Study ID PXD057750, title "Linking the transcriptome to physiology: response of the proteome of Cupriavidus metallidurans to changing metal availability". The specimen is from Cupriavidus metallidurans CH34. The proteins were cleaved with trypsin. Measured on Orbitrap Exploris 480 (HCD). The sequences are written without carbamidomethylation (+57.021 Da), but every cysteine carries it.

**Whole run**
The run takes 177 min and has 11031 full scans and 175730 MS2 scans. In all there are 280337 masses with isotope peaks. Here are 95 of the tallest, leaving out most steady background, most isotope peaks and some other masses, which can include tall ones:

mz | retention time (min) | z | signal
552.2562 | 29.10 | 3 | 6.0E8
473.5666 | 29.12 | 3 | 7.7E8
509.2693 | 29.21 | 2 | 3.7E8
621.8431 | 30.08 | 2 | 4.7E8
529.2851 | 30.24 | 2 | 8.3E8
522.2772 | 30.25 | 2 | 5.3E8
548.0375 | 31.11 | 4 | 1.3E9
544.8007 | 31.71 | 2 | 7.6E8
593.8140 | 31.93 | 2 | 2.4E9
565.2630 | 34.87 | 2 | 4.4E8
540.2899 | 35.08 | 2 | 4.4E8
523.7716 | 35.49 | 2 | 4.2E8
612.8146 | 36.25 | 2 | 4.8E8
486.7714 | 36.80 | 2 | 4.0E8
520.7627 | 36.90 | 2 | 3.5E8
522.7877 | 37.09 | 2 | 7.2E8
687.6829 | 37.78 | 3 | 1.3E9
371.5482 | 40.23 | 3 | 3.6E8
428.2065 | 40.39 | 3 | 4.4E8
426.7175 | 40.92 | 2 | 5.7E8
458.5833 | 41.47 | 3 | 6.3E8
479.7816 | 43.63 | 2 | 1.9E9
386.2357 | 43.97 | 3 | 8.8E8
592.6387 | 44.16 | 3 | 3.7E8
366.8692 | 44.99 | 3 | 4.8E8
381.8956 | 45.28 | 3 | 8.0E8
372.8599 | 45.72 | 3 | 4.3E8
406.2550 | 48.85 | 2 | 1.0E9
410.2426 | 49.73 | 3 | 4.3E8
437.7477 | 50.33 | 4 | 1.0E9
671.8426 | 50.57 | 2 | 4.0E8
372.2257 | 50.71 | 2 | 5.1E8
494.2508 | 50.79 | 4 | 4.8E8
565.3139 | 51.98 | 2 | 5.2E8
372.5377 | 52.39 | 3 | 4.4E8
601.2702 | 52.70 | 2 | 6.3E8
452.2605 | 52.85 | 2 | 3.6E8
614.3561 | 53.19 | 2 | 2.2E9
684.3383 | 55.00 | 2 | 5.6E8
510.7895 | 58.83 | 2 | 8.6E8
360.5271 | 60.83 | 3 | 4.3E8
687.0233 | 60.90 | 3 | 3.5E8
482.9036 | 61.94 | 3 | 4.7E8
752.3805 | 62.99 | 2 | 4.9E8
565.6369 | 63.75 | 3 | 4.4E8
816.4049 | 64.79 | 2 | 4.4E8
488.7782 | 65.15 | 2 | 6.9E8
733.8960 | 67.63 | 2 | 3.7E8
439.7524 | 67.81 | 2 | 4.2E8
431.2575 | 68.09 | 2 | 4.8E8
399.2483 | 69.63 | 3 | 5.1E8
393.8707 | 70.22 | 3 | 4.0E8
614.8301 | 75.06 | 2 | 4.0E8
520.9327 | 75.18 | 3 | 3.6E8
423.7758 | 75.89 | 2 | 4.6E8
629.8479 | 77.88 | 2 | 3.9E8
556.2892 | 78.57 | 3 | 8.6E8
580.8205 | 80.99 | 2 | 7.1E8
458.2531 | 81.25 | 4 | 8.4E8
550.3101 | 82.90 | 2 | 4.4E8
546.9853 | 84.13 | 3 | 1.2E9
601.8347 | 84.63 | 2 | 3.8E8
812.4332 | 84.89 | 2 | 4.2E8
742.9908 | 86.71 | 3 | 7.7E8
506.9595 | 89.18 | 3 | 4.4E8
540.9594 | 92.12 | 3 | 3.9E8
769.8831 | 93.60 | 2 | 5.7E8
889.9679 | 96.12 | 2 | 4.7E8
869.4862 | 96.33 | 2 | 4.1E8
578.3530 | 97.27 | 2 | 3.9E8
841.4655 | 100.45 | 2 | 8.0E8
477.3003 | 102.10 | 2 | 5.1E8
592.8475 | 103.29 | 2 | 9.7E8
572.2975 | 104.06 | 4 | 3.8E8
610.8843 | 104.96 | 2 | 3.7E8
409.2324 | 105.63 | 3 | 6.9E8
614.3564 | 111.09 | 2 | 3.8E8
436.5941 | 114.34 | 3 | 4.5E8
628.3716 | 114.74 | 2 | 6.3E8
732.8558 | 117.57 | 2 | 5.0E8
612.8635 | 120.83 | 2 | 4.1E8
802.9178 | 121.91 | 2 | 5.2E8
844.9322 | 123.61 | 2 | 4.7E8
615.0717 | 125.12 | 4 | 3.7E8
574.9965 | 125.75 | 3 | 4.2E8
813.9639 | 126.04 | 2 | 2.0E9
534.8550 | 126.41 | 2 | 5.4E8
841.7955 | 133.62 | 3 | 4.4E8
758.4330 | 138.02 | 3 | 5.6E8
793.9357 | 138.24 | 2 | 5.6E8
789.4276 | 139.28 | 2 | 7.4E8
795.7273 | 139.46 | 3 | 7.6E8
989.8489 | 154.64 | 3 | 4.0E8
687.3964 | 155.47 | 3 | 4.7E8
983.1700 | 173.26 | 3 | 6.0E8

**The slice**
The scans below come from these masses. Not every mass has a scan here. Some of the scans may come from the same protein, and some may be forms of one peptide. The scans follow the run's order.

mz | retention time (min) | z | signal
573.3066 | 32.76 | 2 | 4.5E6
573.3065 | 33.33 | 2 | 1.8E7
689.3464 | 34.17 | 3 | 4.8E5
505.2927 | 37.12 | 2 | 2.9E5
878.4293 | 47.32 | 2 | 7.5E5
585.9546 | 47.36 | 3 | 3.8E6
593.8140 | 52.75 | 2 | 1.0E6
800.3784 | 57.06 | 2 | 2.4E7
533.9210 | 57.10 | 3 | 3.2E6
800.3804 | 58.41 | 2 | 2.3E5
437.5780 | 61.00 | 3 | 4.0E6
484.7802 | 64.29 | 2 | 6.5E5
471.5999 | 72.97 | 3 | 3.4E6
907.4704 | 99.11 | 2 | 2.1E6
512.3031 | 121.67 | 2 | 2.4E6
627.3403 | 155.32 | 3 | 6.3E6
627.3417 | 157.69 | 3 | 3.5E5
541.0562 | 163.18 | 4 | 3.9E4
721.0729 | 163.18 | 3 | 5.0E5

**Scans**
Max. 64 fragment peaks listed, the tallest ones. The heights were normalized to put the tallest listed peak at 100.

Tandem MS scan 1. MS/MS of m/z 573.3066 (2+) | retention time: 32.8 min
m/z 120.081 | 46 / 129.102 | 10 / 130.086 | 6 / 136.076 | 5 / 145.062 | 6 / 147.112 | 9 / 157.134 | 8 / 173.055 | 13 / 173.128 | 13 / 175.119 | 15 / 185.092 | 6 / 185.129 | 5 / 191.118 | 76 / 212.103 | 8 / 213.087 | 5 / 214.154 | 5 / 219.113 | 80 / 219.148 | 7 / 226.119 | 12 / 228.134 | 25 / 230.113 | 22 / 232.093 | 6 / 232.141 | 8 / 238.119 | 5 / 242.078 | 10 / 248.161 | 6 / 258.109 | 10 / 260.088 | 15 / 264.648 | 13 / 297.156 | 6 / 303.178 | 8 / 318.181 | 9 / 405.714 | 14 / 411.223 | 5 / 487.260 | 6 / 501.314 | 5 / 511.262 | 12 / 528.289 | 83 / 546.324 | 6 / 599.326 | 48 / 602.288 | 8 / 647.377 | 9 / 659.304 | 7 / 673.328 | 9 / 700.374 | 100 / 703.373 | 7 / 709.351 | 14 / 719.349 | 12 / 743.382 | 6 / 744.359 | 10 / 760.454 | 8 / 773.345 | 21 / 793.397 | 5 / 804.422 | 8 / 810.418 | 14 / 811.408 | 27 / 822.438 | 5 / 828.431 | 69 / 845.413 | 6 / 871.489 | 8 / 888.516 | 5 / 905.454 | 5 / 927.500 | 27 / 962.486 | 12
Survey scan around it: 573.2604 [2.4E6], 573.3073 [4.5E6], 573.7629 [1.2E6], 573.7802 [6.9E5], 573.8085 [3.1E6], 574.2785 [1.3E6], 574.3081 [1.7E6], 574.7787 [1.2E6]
Interpretation: AFVQTAPQAGR
Conf.: 99%
Source protein: Uncharacterized protein (Rmet_2243, Q1LL54)
Explained peaks: 120.081 (imm F), 175.119 (y1), 191.118 (a2), 212.103 (int. QT-H2O), 219.113 (b2), 226.119 (int. PQ), 228.134 (int. VQ), 230.113 (int. QT), 232.141 (y2), 264.648 (y5^2), 297.156 (int. APQ), 303.178 (y3), 318.181 (b3), 405.714 (y8-H2O^2), 511.262 (y5-NH3), 528.289 (y5), 599.326 (y6), 700.374 (y7), 810.418 (y8-H2O), 811.408 (y8-NH3), 828.431 (y8), 927.500 (y9)
Probably mixed in: DGSINTM[Oxidation]YTK, 2+, precursor 573.26. Ions: 147.112 (y1), 173.055 (b2), 248.161 (y2), 260.088 (b3), 411.223 (y3), 659.304 (y5), 773.345 (y6)

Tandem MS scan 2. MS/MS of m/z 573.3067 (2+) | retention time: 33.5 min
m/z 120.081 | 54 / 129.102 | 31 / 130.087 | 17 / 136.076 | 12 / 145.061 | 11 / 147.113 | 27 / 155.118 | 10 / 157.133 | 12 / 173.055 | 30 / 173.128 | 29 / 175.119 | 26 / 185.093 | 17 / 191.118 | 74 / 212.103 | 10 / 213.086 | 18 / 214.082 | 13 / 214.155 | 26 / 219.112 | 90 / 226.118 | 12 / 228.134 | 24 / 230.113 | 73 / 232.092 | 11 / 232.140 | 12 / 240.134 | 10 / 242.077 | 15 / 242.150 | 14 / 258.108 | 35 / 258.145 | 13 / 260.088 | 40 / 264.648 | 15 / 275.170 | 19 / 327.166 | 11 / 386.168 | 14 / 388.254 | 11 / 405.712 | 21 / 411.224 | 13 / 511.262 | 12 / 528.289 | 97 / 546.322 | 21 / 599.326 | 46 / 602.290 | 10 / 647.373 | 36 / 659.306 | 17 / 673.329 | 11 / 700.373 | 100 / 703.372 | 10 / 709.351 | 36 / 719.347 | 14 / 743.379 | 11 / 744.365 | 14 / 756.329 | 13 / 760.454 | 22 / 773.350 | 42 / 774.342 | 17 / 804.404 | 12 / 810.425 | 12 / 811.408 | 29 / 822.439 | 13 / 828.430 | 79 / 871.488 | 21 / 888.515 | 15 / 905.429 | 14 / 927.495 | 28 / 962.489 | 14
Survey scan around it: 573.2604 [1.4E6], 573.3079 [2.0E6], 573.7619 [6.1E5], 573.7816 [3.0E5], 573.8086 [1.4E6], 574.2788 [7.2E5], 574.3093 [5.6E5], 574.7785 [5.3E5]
The same precursor as scan 1. The peaks in common include that scan's y1, y2, y5, y5^2, y6, y7, y8 and y9.
Interpretation: AFVQTAPQAGR
Conf.: 99%
Source protein: Uncharacterized protein (Rmet_2243, Q1LL54)
Explained peaks: 120.081 (imm F), 175.119 (y1), 191.118 (a2), 212.103 (int. QT-H2O), 219.112 (b2), 226.118 (int. PQ), 228.134 (int. VQ), 230.113 (int. QT), 232.140 (y2), 264.648 (y5^2), 405.712 (y8-H2O^2), 511.262 (y5-NH3), 528.289 (y5), 599.326 (y6), 700.373 (y7), 810.425 (y8-H2O), 811.408 (y8-NH3), 828.430 (y8), 927.495 (y9)
Probably mixed in: DGSINTM[Oxidation]YTK, 2+, precursor 573.26. Ions: 147.113 (y1), 173.055 (b2), 260.088 (b3), 411.224 (y3), 659.306 (y5), 773.350 (y6)

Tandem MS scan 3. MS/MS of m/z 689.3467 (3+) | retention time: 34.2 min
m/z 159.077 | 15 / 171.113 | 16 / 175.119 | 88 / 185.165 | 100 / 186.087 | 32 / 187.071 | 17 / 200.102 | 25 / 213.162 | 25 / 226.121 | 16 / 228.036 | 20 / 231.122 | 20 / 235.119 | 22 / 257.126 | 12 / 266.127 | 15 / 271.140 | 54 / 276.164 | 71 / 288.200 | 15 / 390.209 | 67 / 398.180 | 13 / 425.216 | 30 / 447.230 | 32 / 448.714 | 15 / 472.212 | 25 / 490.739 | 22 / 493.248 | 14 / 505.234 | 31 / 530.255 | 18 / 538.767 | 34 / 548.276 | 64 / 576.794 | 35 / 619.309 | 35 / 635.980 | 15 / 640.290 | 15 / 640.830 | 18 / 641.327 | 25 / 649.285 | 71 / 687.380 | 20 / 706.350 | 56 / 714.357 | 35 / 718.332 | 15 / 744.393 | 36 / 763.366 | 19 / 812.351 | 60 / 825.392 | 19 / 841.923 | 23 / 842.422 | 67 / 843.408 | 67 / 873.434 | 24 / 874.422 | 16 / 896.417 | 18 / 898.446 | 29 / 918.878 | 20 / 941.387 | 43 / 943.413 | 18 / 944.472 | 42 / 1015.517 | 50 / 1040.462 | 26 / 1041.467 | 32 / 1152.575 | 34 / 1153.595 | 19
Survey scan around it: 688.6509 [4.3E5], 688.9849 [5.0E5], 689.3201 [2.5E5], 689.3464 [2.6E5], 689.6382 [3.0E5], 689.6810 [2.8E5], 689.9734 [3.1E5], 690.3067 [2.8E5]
Interpretation: AAQLSEADKHAAEGGAVAVDR
Conf.: 99%
Source protein: Transcriptional regulator, IclR family (Rmet_4142, Q1LFR7)
Explained peaks: 175.119 (y1), 186.087 (int. GGA), 271.140 (b3), 576.794 (y12^2), 640.830 (y13^2), 641.327 (y13^2 M+1), 687.380 (y7), 744.393 (y8), 841.923 (y17^2), 873.434 (y9), 898.446 (y18^2), 944.472 (y10), 1015.517 (y11), 1152.575 (y12)

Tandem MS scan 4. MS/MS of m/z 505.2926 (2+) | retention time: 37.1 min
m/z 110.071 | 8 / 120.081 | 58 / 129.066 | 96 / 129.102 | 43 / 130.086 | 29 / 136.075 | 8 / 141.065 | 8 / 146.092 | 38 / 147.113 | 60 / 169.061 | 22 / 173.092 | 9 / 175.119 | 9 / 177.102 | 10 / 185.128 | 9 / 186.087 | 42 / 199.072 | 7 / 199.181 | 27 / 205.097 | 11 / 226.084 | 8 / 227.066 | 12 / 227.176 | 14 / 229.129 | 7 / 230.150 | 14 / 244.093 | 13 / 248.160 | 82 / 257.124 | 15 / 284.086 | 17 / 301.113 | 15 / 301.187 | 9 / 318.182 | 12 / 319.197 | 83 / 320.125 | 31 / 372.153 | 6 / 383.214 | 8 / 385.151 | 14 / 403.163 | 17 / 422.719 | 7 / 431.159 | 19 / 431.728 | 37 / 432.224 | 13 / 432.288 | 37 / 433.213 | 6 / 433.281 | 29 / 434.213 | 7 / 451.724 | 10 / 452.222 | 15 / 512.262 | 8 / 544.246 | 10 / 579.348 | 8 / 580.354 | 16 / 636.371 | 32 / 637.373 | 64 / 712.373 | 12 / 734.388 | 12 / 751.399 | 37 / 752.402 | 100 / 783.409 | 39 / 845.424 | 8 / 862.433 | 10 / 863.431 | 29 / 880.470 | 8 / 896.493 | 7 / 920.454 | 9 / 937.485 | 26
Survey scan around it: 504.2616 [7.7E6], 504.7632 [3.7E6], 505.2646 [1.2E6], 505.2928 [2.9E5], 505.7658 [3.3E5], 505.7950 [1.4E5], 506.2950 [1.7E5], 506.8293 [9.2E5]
Interpretation: LLASLEHAR
Conf.: 90%
Source protein: Transcriptional regulator, IclR family (Rmet_4142, Q1LFR7)
Explained peaks: 110.071 (imm H), 175.119 (y1), 199.181 (a2), 227.176 (b2), 229.129 (y2-NH3), 383.214 (y3), 512.262 (y4), 712.373 (y6), 783.409 (y7), 896.493 (y8)

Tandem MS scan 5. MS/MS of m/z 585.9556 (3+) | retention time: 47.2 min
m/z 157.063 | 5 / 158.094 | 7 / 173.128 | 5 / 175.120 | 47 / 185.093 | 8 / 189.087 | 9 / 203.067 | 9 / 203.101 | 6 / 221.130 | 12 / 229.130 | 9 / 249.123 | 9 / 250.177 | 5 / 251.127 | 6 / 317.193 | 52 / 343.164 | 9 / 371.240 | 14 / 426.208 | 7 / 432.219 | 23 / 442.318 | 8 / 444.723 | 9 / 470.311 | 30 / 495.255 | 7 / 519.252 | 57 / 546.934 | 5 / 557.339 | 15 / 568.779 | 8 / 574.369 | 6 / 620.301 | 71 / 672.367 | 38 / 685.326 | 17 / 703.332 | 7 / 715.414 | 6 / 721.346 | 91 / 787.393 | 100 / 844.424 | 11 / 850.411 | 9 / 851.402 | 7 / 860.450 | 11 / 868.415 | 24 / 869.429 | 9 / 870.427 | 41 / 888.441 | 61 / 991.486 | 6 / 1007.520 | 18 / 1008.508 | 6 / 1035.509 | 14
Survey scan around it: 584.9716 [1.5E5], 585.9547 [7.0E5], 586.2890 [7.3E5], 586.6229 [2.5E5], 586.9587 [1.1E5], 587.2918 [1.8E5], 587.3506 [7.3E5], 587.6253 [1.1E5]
Interpretation: RTIVSDDTFTTSDAAR
Conf.: 99%
Source protein: Uncharacterized protein (Rmet_2243, Q1LL54)
Explained peaks: 158.094 (y1-NH3), 175.120 (y1), 185.093 (int. TT-H2O), 189.087 (int. TS), 203.067 (int. SD), 203.101 (int. TT), 221.130 (int. TF-CO), 229.130 (y2-NH3), 249.123 (int. TF), 251.127 (y5-H2O^2), 317.193 (y3), 371.240 (b3), 432.219 (y4), 444.723 (b8^2), 470.311 (b4), 519.252 (y5), 557.339 (b5), 568.779 (b10^2), 620.301 (y6), 672.367 (b6), 703.332 (y7-H2O), 721.346 (y7), 787.393 (b7), 850.411 (y8-H2O), 860.450 (a8), 868.415 (y8), 870.427 (b8-H2O), 888.441 (b8), 1007.520 (a9), 1035.509 (b9)

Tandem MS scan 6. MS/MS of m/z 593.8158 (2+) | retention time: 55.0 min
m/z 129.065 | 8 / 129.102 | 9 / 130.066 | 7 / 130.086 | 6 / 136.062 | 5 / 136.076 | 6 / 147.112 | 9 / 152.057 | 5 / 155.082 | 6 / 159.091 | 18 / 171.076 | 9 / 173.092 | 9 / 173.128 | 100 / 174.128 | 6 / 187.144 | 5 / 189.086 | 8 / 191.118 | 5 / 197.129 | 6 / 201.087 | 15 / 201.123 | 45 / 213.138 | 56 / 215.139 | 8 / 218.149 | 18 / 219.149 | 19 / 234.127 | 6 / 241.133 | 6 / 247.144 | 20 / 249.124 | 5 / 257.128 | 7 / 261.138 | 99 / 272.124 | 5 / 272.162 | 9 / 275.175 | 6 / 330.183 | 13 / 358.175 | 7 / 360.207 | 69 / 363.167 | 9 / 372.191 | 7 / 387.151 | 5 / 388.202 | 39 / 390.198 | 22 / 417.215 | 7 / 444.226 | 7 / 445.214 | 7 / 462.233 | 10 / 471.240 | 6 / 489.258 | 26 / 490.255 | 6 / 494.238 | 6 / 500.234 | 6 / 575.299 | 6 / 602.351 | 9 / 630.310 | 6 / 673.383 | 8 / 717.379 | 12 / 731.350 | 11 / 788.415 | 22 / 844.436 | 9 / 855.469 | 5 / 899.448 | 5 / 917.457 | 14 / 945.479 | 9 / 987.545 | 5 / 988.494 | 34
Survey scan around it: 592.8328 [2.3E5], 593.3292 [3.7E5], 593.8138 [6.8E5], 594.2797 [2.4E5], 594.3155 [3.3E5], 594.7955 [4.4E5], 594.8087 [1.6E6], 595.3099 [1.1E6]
Interpretation: GALTLTCPTPR
Conf.: 90%
Source protein: Transcriptional regulator, IclR family (Rmet_4142, Q1LFR7)
Explained peaks: 129.065 (b2), 630.310 (y5), 731.350 (y6), 844.436 (y7), 945.479 (y8)
Probably mixed in: SLAEADLVGDAK, 2+, precursor 594.81. Ions: 147.112 (y1), 201.123 (b2), 218.149 (y2), 272.162 (b3), 390.198 (y4), 602.351 (y6), 717.379 (y7), 788.415 (y8), 917.457 (y9), 988.494 (y10)

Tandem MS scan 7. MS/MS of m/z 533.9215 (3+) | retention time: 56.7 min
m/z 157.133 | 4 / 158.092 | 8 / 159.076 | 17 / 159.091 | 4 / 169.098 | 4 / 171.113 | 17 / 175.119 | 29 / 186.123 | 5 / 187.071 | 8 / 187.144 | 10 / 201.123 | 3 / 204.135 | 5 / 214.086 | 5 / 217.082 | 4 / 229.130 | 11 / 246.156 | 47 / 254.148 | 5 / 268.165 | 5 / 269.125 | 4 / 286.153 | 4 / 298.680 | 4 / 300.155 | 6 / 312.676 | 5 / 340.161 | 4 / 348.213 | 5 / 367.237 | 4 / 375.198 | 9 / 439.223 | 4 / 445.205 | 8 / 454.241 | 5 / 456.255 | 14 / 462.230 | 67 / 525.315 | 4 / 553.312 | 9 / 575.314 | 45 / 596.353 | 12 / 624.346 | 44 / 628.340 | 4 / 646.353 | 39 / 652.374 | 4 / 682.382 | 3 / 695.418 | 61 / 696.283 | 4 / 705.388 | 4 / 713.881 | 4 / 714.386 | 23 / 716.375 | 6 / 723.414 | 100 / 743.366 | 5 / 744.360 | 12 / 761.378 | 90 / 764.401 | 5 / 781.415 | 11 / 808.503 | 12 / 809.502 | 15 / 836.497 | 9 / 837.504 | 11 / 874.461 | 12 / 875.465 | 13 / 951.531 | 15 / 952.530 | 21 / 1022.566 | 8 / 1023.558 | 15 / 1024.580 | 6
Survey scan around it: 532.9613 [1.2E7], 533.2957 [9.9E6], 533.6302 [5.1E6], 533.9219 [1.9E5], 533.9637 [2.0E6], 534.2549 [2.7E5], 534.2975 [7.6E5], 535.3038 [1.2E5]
Interpretation: TIVSDDTFTTSDAAR
Conf.: 60%
Source protein: Uncharacterized protein (Rmet_2243, Q1LL54), if the peptide is right
Explained peaks: 158.092 (y1-NH3), 175.119 (y1), 187.144 (a2), 229.130 (y2-NH3), 246.156 (y2)

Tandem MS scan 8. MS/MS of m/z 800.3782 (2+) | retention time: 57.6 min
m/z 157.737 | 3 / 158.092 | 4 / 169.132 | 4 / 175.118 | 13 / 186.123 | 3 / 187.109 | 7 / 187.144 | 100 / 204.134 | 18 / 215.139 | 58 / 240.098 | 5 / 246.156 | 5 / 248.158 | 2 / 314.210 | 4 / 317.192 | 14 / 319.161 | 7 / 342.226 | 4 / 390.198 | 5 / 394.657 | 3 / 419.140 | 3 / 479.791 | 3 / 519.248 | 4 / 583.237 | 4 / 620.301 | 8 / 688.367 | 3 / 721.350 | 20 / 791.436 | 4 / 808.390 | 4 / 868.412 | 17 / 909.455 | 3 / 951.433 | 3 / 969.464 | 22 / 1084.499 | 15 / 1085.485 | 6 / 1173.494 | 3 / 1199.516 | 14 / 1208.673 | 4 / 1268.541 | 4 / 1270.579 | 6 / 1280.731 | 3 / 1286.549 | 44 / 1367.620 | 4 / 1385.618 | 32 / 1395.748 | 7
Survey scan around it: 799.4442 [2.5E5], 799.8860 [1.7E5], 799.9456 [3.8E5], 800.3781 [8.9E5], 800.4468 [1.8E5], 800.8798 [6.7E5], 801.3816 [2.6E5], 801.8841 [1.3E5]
Compared with scan 5, this peptide measures about 156.10 Da lighter. The peaks in common include scan 5's y1, y3, y5, y6, y7 and y8. Moved by the same mass: scan 5's b3 to 215.139 (b2 here), b4 to 314.210 (b3 here).
Interpretation: TIVSDDTFTTSDAAR
Conf.: 99%
Source protein: Uncharacterized protein (Rmet_2243, Q1LL54)
Explained peaks: 158.092 (y1-NH3), 175.118 (y1), 187.109 (int. VS), 187.144 (a2), 215.139 (b2), 246.156 (y2), 314.210 (b3), 317.192 (y3), 419.140 (int. SDDT), 519.248 (y5), 620.301 (y6), 721.350 (y7), 868.412 (y8), 969.464 (y9), 1084.499 (y10), 1199.516 (y11), 1268.541 (y12-H2O), 1286.549 (y12), 1367.620 (y13-H2O), 1385.618 (y13)

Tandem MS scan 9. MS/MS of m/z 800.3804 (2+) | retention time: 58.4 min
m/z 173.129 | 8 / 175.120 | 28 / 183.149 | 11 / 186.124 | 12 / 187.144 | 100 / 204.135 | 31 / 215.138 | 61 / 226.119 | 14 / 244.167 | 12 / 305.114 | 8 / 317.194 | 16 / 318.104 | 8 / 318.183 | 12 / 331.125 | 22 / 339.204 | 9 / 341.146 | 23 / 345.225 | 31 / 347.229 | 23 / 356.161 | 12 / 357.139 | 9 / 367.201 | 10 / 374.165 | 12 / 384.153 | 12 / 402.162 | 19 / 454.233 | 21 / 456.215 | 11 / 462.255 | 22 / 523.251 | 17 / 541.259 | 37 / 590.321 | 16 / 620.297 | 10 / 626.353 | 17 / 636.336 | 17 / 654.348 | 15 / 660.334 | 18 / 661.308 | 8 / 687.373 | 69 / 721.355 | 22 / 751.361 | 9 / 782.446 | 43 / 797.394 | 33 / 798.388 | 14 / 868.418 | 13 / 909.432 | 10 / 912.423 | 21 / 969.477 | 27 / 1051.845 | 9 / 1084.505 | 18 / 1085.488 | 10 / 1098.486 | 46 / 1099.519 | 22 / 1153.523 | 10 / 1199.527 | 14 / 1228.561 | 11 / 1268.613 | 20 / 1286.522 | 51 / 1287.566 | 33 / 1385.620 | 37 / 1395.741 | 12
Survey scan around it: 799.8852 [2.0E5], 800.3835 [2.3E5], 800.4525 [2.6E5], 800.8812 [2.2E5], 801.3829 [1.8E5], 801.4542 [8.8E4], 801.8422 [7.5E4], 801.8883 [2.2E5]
Same precursor as scan 8. Recurring here: that scan's y3, y6, y7, y8, y9, y10, y11 and y13.
Interpretation: TIVSDDTFTTSDAAR
Conf.: 99%
Source protein: Uncharacterized protein (Rmet_2243, Q1LL54)
Explained peaks: 175.120 (y1), 187.144 (a2), 215.138 (b2), 317.194 (y3), 620.297 (y6), 721.355 (y7), 868.418 (y8), 969.477 (y9), 1084.505 (y10), 1199.527 (y11), 1385.620 (y13)

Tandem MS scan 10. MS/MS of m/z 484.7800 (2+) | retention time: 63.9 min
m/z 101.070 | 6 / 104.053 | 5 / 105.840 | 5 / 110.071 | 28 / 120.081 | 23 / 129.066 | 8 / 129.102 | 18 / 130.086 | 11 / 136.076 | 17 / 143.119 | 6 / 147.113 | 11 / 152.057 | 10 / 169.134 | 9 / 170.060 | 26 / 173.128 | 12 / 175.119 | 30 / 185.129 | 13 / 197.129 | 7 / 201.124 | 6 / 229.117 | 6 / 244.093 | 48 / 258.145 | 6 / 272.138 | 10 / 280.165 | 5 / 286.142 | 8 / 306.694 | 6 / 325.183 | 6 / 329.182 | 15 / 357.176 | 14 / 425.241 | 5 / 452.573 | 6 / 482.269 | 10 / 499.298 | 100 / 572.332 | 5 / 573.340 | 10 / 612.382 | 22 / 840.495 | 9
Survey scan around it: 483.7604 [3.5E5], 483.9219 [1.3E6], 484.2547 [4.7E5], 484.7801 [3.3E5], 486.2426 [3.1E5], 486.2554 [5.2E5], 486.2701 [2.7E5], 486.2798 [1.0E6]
Interpretation: AGDLLPLNR
Conf.: 80%
Source protein: Transcriptional regulator, IclR family (Rmet_4142, Q1LFR7), if the peptide is right
Explained peaks: 101.070 (a2), 129.066 (b2), 175.119 (y1), 201.124 (int. DL-CO), 229.117 (int. DL), 244.093 (b3), 272.138 (y2-NH3), 286.142 (int. GDL), 306.694 (y5^2), 329.182 (a4), 357.176 (b4), 482.269 (y4-NH3), 499.298 (y4), 612.382 (y5), 840.495 (y7)

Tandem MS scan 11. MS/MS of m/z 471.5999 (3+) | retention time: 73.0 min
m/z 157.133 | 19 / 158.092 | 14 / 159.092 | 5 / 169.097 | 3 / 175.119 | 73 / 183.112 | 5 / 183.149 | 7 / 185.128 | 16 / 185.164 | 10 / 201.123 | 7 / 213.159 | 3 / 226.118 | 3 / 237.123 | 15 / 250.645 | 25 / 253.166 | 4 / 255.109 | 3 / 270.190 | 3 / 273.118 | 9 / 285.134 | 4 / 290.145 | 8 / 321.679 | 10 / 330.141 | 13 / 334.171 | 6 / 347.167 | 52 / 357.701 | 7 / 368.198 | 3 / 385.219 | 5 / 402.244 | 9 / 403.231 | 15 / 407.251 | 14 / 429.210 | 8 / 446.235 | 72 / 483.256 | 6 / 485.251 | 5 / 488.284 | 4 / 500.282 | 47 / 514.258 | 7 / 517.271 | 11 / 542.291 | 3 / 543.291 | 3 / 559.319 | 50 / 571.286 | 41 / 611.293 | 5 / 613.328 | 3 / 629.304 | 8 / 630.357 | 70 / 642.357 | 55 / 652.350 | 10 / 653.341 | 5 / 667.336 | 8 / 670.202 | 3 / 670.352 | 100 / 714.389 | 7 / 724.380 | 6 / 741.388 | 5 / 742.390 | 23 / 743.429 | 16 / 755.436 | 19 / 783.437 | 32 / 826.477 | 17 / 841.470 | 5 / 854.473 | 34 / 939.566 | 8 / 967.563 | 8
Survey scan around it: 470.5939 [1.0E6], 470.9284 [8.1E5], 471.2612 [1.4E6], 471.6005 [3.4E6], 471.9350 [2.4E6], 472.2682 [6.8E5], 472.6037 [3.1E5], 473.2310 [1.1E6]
Interpretation: IRDEGVIALVGDR
Conf.: 99%
Source protein: Transcriptional regulator, IclR family (Rmet_4142, Q1LFR7)
Explained peaks: 157.133 (int. IA-CO), 158.092 (y1-NH3), 175.119 (y1), 185.128 (int. IA), 185.164 (int. VI-CO), 213.159 (int. VI), 253.166 (b2-NH3), 270.190 (b2), 273.118 (y2-NH3), 290.145 (y2), 330.141 (y3-NH3), 347.167 (y3), 385.219 (b3), 429.210 (y4-NH3), 446.235 (y4), 514.258 (b4), 542.291 (y5-NH3), 543.291 (a5), 559.319 (y5), 571.286 (b5), 613.328 (y6-NH3), 630.357 (y6), 642.357 (a6), 670.352 (b6), 755.436 (a7), 783.437 (b7), 826.477 (a8), 854.473 (b8), 939.566 (a9), 967.563 (b9)
Probably mixed in: RLHMELIDLNR, 3+, precursor 470.59. Ions: 402.244 (y3), 407.251 (b3), 517.271 (y4), 667.336 (b5)

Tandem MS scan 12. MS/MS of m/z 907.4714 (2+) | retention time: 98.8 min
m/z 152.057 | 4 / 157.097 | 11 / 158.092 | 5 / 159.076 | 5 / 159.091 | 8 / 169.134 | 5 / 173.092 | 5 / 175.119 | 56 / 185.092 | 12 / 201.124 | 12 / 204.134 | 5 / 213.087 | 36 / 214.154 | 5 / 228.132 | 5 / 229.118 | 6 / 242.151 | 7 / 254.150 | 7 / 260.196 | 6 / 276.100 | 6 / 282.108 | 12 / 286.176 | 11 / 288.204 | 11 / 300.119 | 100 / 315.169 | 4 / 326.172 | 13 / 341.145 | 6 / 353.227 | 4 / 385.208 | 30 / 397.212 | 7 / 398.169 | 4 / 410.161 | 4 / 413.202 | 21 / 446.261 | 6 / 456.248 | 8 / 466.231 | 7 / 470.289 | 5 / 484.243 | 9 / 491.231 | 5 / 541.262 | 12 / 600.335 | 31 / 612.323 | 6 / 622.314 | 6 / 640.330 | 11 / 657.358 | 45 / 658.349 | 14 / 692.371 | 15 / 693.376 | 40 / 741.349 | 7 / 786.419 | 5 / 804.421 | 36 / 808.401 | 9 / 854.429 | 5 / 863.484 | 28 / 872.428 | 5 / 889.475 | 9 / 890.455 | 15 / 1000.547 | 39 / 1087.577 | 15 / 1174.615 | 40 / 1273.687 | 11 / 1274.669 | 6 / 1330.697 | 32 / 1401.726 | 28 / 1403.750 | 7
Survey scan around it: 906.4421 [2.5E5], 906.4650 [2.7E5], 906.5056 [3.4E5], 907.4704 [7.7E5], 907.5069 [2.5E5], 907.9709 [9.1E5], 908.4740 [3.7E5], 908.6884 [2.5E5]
Interpretation: SPDIAGVSSPVFGPGGELK
Conf.: 99%
Source protein: Transcriptional regulator, IclR family (Rmet_4142, Q1LFR7)
Explained peaks: 157.097 (a2), 185.092 (b2), 201.124 (int. DI-CO), 213.087 (int. PD), 228.132 (int. AGV), 229.118 (int. DI), 242.151 (int. IAG), 260.196 (y2), 282.108 (b3-H2O), 300.119 (b3), 315.169 (int. AGVS), 326.172 (int. PDI), 341.145 (int. PGGE), 385.208 (a4), 413.202 (b4), 446.261 (y4), 456.248 (a5), 466.231 (b5-H2O), 484.243 (b5), 541.262 (b6), 600.335 (y6), 622.314 (b7-H2O), 640.330 (b7), 657.358 (y7), 692.371 (y15-H2O^2), 786.419 (y8-H2O), 804.421 (y8), 1000.547 (y10), 1087.577 (y11), 1174.615 (y12), 1273.687 (y13), 1330.697 (y14), 1401.726 (y15)

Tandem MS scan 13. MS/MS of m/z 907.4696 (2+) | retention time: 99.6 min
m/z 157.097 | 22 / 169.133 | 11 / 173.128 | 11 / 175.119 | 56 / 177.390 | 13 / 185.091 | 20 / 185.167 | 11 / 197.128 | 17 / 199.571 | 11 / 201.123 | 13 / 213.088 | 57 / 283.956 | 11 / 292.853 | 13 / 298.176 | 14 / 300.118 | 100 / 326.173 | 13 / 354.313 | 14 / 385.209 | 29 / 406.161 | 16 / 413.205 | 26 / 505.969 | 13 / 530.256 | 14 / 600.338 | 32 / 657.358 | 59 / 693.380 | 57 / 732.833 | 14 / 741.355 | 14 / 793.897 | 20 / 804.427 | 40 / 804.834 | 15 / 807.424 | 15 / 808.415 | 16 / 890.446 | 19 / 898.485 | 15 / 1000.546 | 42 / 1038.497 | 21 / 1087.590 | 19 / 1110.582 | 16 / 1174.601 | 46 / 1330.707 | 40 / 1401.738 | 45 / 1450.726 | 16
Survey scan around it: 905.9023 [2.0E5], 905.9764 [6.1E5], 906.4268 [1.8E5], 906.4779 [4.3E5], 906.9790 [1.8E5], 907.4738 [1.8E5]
The same precursor as scan 12. Recurring here: that scan's y6, y7, y8, y10, y11, y12, y14 and y15.
Interpretation: SPDIAGVSSPVFGPGGELK
Conf.: 99%
Source protein: Transcriptional regulator, IclR family (Rmet_4142, Q1LFR7)
Explained peaks: 157.097 (a2), 169.133 (int. PV-CO), 185.091 (b2), 197.128 (int. PV), 213.088 (int. PD), 300.118 (b3), 326.173 (int. PDI), 385.209 (a4), 413.205 (b4), 600.338 (y6), 657.358 (y7), 804.427 (y8), 1000.546 (y10), 1087.590 (y11), 1174.601 (y12), 1330.707 (y14), 1401.738 (y15)

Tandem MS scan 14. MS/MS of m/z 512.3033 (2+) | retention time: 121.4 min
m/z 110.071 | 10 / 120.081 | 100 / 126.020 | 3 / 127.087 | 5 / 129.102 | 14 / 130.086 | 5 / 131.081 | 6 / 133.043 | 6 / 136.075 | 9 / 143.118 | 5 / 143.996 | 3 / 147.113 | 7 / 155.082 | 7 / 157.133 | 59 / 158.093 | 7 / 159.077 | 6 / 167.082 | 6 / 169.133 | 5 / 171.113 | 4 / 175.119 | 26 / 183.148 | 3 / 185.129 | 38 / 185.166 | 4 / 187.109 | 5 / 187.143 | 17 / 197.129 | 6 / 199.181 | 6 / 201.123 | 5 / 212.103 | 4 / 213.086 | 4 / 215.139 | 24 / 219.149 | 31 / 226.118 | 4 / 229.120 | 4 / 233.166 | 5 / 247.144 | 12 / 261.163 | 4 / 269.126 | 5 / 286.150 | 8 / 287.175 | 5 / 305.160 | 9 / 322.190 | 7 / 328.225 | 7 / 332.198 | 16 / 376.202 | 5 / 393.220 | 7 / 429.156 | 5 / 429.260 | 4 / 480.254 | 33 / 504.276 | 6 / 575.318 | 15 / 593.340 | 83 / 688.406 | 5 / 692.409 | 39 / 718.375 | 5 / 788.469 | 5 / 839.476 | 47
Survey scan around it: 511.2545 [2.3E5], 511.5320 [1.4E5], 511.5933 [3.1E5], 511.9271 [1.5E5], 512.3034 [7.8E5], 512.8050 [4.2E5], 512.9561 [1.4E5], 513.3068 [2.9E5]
Interpretation: ALFVLSAFR
Conf.: 99%
Source protein: Transcriptional regulator, IclR family (Rmet_4142, Q1LFR7)
Explained peaks: 120.081 (imm F), 131.081 (int. SA-CO), 157.133 (a2), 158.093 (y1-NH3), 159.077 (int. SA), 175.119 (y1), 185.129 (b2), 201.123 (int. LS), 219.149 (int. FV-CO), 247.144 (int. FV), 305.160 (y2-NH3), 322.190 (y2), 332.198 (b3), 376.202 (y3-NH3), 393.220 (y3), 480.254 (y4), 593.340 (y5), 692.409 (y6), 839.476 (y7)

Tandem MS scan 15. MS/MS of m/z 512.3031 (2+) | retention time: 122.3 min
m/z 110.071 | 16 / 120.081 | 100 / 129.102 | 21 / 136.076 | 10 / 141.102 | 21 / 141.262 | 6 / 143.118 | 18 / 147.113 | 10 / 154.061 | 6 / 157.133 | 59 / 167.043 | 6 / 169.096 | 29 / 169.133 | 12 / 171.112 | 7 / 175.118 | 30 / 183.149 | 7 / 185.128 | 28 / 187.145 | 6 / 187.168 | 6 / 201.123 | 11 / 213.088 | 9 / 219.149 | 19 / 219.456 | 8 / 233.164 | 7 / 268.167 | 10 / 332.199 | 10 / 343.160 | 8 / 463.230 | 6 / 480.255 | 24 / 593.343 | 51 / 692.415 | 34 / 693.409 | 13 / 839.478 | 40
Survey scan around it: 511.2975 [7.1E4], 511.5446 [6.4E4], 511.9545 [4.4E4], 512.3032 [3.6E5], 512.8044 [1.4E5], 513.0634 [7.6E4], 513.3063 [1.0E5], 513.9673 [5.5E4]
The same precursor as scan 14. Shared peaks include that scan's b2, b3, y1, y4, y5, y6 and y7.
Interpretation: ALFVLSAFR
Conf.: 99%
Source protein: Transcriptional regulator, IclR family (Rmet_4142, Q1LFR7)
Explained peaks: 120.081 (imm F), 157.133 (a2), 175.118 (y1), 185.128 (b2), 201.123 (int. LS), 332.199 (b3), 463.230 (y4-NH3), 480.255 (y4), 593.343 (y5), 692.415 (y6), 839.478 (y7)

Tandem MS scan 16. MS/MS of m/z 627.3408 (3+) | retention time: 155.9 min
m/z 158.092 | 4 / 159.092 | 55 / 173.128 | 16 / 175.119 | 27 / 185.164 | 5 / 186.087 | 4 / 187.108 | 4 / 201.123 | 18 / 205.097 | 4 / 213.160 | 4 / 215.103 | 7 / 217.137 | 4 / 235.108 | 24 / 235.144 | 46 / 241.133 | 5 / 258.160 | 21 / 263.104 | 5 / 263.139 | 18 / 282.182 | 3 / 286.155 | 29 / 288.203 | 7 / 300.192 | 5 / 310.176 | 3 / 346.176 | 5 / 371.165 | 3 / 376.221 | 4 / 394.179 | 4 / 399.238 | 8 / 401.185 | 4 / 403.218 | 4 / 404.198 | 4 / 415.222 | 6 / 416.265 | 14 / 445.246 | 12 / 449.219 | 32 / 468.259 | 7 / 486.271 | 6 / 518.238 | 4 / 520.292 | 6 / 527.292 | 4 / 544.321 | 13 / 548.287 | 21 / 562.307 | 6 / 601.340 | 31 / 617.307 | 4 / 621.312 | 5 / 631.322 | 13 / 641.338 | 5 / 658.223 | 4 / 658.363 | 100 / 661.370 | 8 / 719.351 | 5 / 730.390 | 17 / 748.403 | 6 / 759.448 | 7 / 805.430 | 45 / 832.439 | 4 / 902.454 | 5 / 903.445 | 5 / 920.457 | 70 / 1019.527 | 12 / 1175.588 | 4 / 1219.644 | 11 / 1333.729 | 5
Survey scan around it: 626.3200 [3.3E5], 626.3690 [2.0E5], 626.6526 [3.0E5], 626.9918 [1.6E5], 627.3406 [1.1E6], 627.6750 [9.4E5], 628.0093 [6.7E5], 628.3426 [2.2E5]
Interpretation: YVWVISLVDFGGQQIR
Conf.: 99%
Source protein: Uncharacterized protein (Rmet_2243, Q1LL54)
Explained peaks: 158.092 (y1-NH3), 159.092 (imm W), 173.128 (int. IS-CO), 175.119 (y1), 185.164 (int. VI-CO), 186.087 (int. GQ), 187.108 (int. VD-CO), 201.123 (int. IS), 205.097 (int. FG), 213.160 (int. VI), 215.103 (int. VD), 235.108 (int. DF-CO), 235.144 (a2), 258.160 (int. VW-CO), 263.104 (int. DF), 263.139 (b2), 282.182 (int. VIS-H2O), 286.155 (int. VW), 288.203 (y2), 300.192 (int. VIS), 371.165 (int. GGQQ), 399.238 (y3-NH3), 403.218 (y7^2), 415.222 (int. SLVD), 416.265 (y3), 449.219 (b3), 486.271 (int. WVIS), 520.292 (a4), 527.292 (y4-NH3), 544.321 (y4), 548.287 (b4), 601.340 (y5), 641.338 (y6-NH3), 658.363 (y6), 661.370 (b5), 730.390 (b6-H2O), 748.403 (b6), 805.430 (y7), 902.454 (y8-H2O), 920.457 (y8), 1019.527 (y9), 1219.644 (y11)

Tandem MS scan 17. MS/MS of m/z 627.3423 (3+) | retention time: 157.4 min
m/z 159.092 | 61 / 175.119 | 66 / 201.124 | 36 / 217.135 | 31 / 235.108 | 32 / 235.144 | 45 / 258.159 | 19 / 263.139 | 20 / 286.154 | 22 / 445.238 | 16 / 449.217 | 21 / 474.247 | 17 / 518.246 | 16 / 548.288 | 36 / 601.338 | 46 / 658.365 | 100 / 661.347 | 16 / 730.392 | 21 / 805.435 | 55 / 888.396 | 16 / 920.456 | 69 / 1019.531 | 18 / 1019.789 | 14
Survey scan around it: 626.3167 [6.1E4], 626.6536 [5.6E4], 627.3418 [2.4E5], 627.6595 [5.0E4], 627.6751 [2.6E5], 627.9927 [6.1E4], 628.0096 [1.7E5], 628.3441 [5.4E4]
The same precursor as scan 16, but 2 min later. Shared peaks include scan 16's b3, b4, y1, y5, y6, y7, y8 and y9.
Interpretation: YVWVISLVDFGGQQIR
Conf.: 99%
Source protein: Uncharacterized protein (Rmet_2243, Q1LL54)
Explained peaks: 159.092 (imm W), 175.119 (y1), 201.124 (int. IS), 235.144 (a2), 258.159 (int. VW-CO), 263.139 (b2), 286.154 (int. VW), 449.217 (b3), 548.288 (b4), 601.338 (y5), 658.365 (y6), 730.392 (b6-H2O), 805.435 (y7), 920.456 (y8), 1019.531 (y9)

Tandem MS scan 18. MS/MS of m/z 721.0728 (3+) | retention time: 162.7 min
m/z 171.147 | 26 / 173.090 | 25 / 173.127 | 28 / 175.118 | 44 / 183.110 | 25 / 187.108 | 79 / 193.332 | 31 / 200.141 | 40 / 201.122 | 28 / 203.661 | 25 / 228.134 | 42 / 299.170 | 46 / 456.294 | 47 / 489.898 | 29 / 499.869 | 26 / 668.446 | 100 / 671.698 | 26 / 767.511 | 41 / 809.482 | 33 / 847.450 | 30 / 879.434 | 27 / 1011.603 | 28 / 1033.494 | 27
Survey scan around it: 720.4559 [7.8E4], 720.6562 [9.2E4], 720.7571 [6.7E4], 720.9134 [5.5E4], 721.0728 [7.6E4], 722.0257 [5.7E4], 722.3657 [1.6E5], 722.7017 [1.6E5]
Interpretation: LNAVYAASFSLEQVVLPALR
Conf.: 90%
Source protein: Transcriptional regulator, IclR family (Rmet_4142, Q1LFR7)
Explained peaks: 173.127 (int. SL-CO), 175.118 (y1), 200.141 (a2), 201.122 (int. SL), 228.134 (b2), 299.170 (b3), 456.294 (y4), 668.446 (y6), 767.511 (y7)

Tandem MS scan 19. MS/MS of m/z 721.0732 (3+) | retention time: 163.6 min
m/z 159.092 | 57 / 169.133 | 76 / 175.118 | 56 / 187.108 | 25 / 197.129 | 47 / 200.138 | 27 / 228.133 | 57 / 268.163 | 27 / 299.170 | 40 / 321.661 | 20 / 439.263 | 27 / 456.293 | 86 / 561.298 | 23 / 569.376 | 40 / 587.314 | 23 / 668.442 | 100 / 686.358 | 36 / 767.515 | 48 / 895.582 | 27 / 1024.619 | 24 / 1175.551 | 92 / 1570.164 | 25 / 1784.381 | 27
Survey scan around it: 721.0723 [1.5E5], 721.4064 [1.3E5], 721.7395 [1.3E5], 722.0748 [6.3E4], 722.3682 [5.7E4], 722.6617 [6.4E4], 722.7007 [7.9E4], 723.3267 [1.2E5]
Same precursor as scan 18. Recurring here: scan 18's b2, b3, y1, y4, y6 and y7.
Interpretation: LNAVYAASFSLEQVVLPALR
Conf.: 99%
Source protein: Transcriptional regulator, IclR family (Rmet_4142, Q1LFR7)
Explained peaks: 175.118 (y1), 200.138 (a2), 228.133 (b2), 299.170 (b3), 439.263 (y4-NH3), 456.293 (y4), 561.298 (b5), 569.376 (y5), 668.442 (y6), 686.358 (b7-NH3), 767.515 (y7), 895.582 (y8), 1024.619 (y9)

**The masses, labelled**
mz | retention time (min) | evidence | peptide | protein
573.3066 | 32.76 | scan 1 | AFVQTAPQAGR | Uncharacterized protein (Q1LL54)
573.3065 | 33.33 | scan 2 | AFVQTAPQAGR | Uncharacterized protein (Q1LL54)
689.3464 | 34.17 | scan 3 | AAQLSEADKHAAEGGAVAVDR | Transcriptional regulator, IclR family (Q1LFR7)
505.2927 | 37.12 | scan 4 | LLASLEHAR | Transcriptional regulator, IclR family (Q1LFR7)
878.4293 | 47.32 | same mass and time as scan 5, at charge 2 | RTIVSDDTFTTSDAAR | Uncharacterized protein (Q1LL54)
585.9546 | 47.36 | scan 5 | RTIVSDDTFTTSDAAR | Uncharacterized protein (Q1LL54)
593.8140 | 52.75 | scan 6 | GALTLTCPTPR | Transcriptional regulator, IclR family (Q1LFR7)
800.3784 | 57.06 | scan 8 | TIVSDDTFTTSDAAR | Uncharacterized protein (Q1LL54)
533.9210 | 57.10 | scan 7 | TIVSDDTFTTSDAAR (uncertain) | Uncharacterized protein (Q1LL54), if the peptide is right
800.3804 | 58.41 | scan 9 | TIVSDDTFTTSDAAR | Uncharacterized protein (Q1LL54)
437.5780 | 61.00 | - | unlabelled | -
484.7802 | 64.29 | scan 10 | AGDLLPLNR (uncertain) | Transcriptional regulator, IclR family (Q1LFR7), if the peptide is right
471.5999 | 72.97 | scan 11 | IRDEGVIALVGDR | Transcriptional regulator, IclR family (Q1LFR7)
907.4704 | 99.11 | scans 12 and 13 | SPDIAGVSSPVFGPGGELK | Transcriptional regulator, IclR family (Q1LFR7)
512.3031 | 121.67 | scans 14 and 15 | ALFVLSAFR | Transcriptional regulator, IclR family (Q1LFR7)
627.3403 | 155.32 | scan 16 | YVWVISLVDFGGQQIR | Uncharacterized protein (Q1LL54)
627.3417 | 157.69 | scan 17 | YVWVISLVDFGGQQIR | Uncharacterized protein (Q1LL54)
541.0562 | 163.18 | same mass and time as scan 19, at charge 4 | LNAVYAASFSLEQVVLPALR | Transcriptional regulator, IclR family (Q1LFR7)
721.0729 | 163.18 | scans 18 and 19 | LNAVYAASFSLEQVVLPALR | Transcriptional regulator, IclR family (Q1LFR7)

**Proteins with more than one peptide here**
- Scans 1, 2, 5, 8, 9, 16 and 17: 4 peptides of Uncharacterized protein (Rmet_2243, Q1LL54). These scans cover residues 11-53 of its 67 residues. Scan 7 may belong here too.
- Scans 3, 4, 6, 11, 12, 13, 14, 15, 18 and 19: 7 peptides of Transcriptional regulator, IclR family (Rmet_4142, Q1LFR7). These scans cover residues 5-34, 59-67, 86-105 and 172-214 of its 258 residues. Scan 10 may belong here too.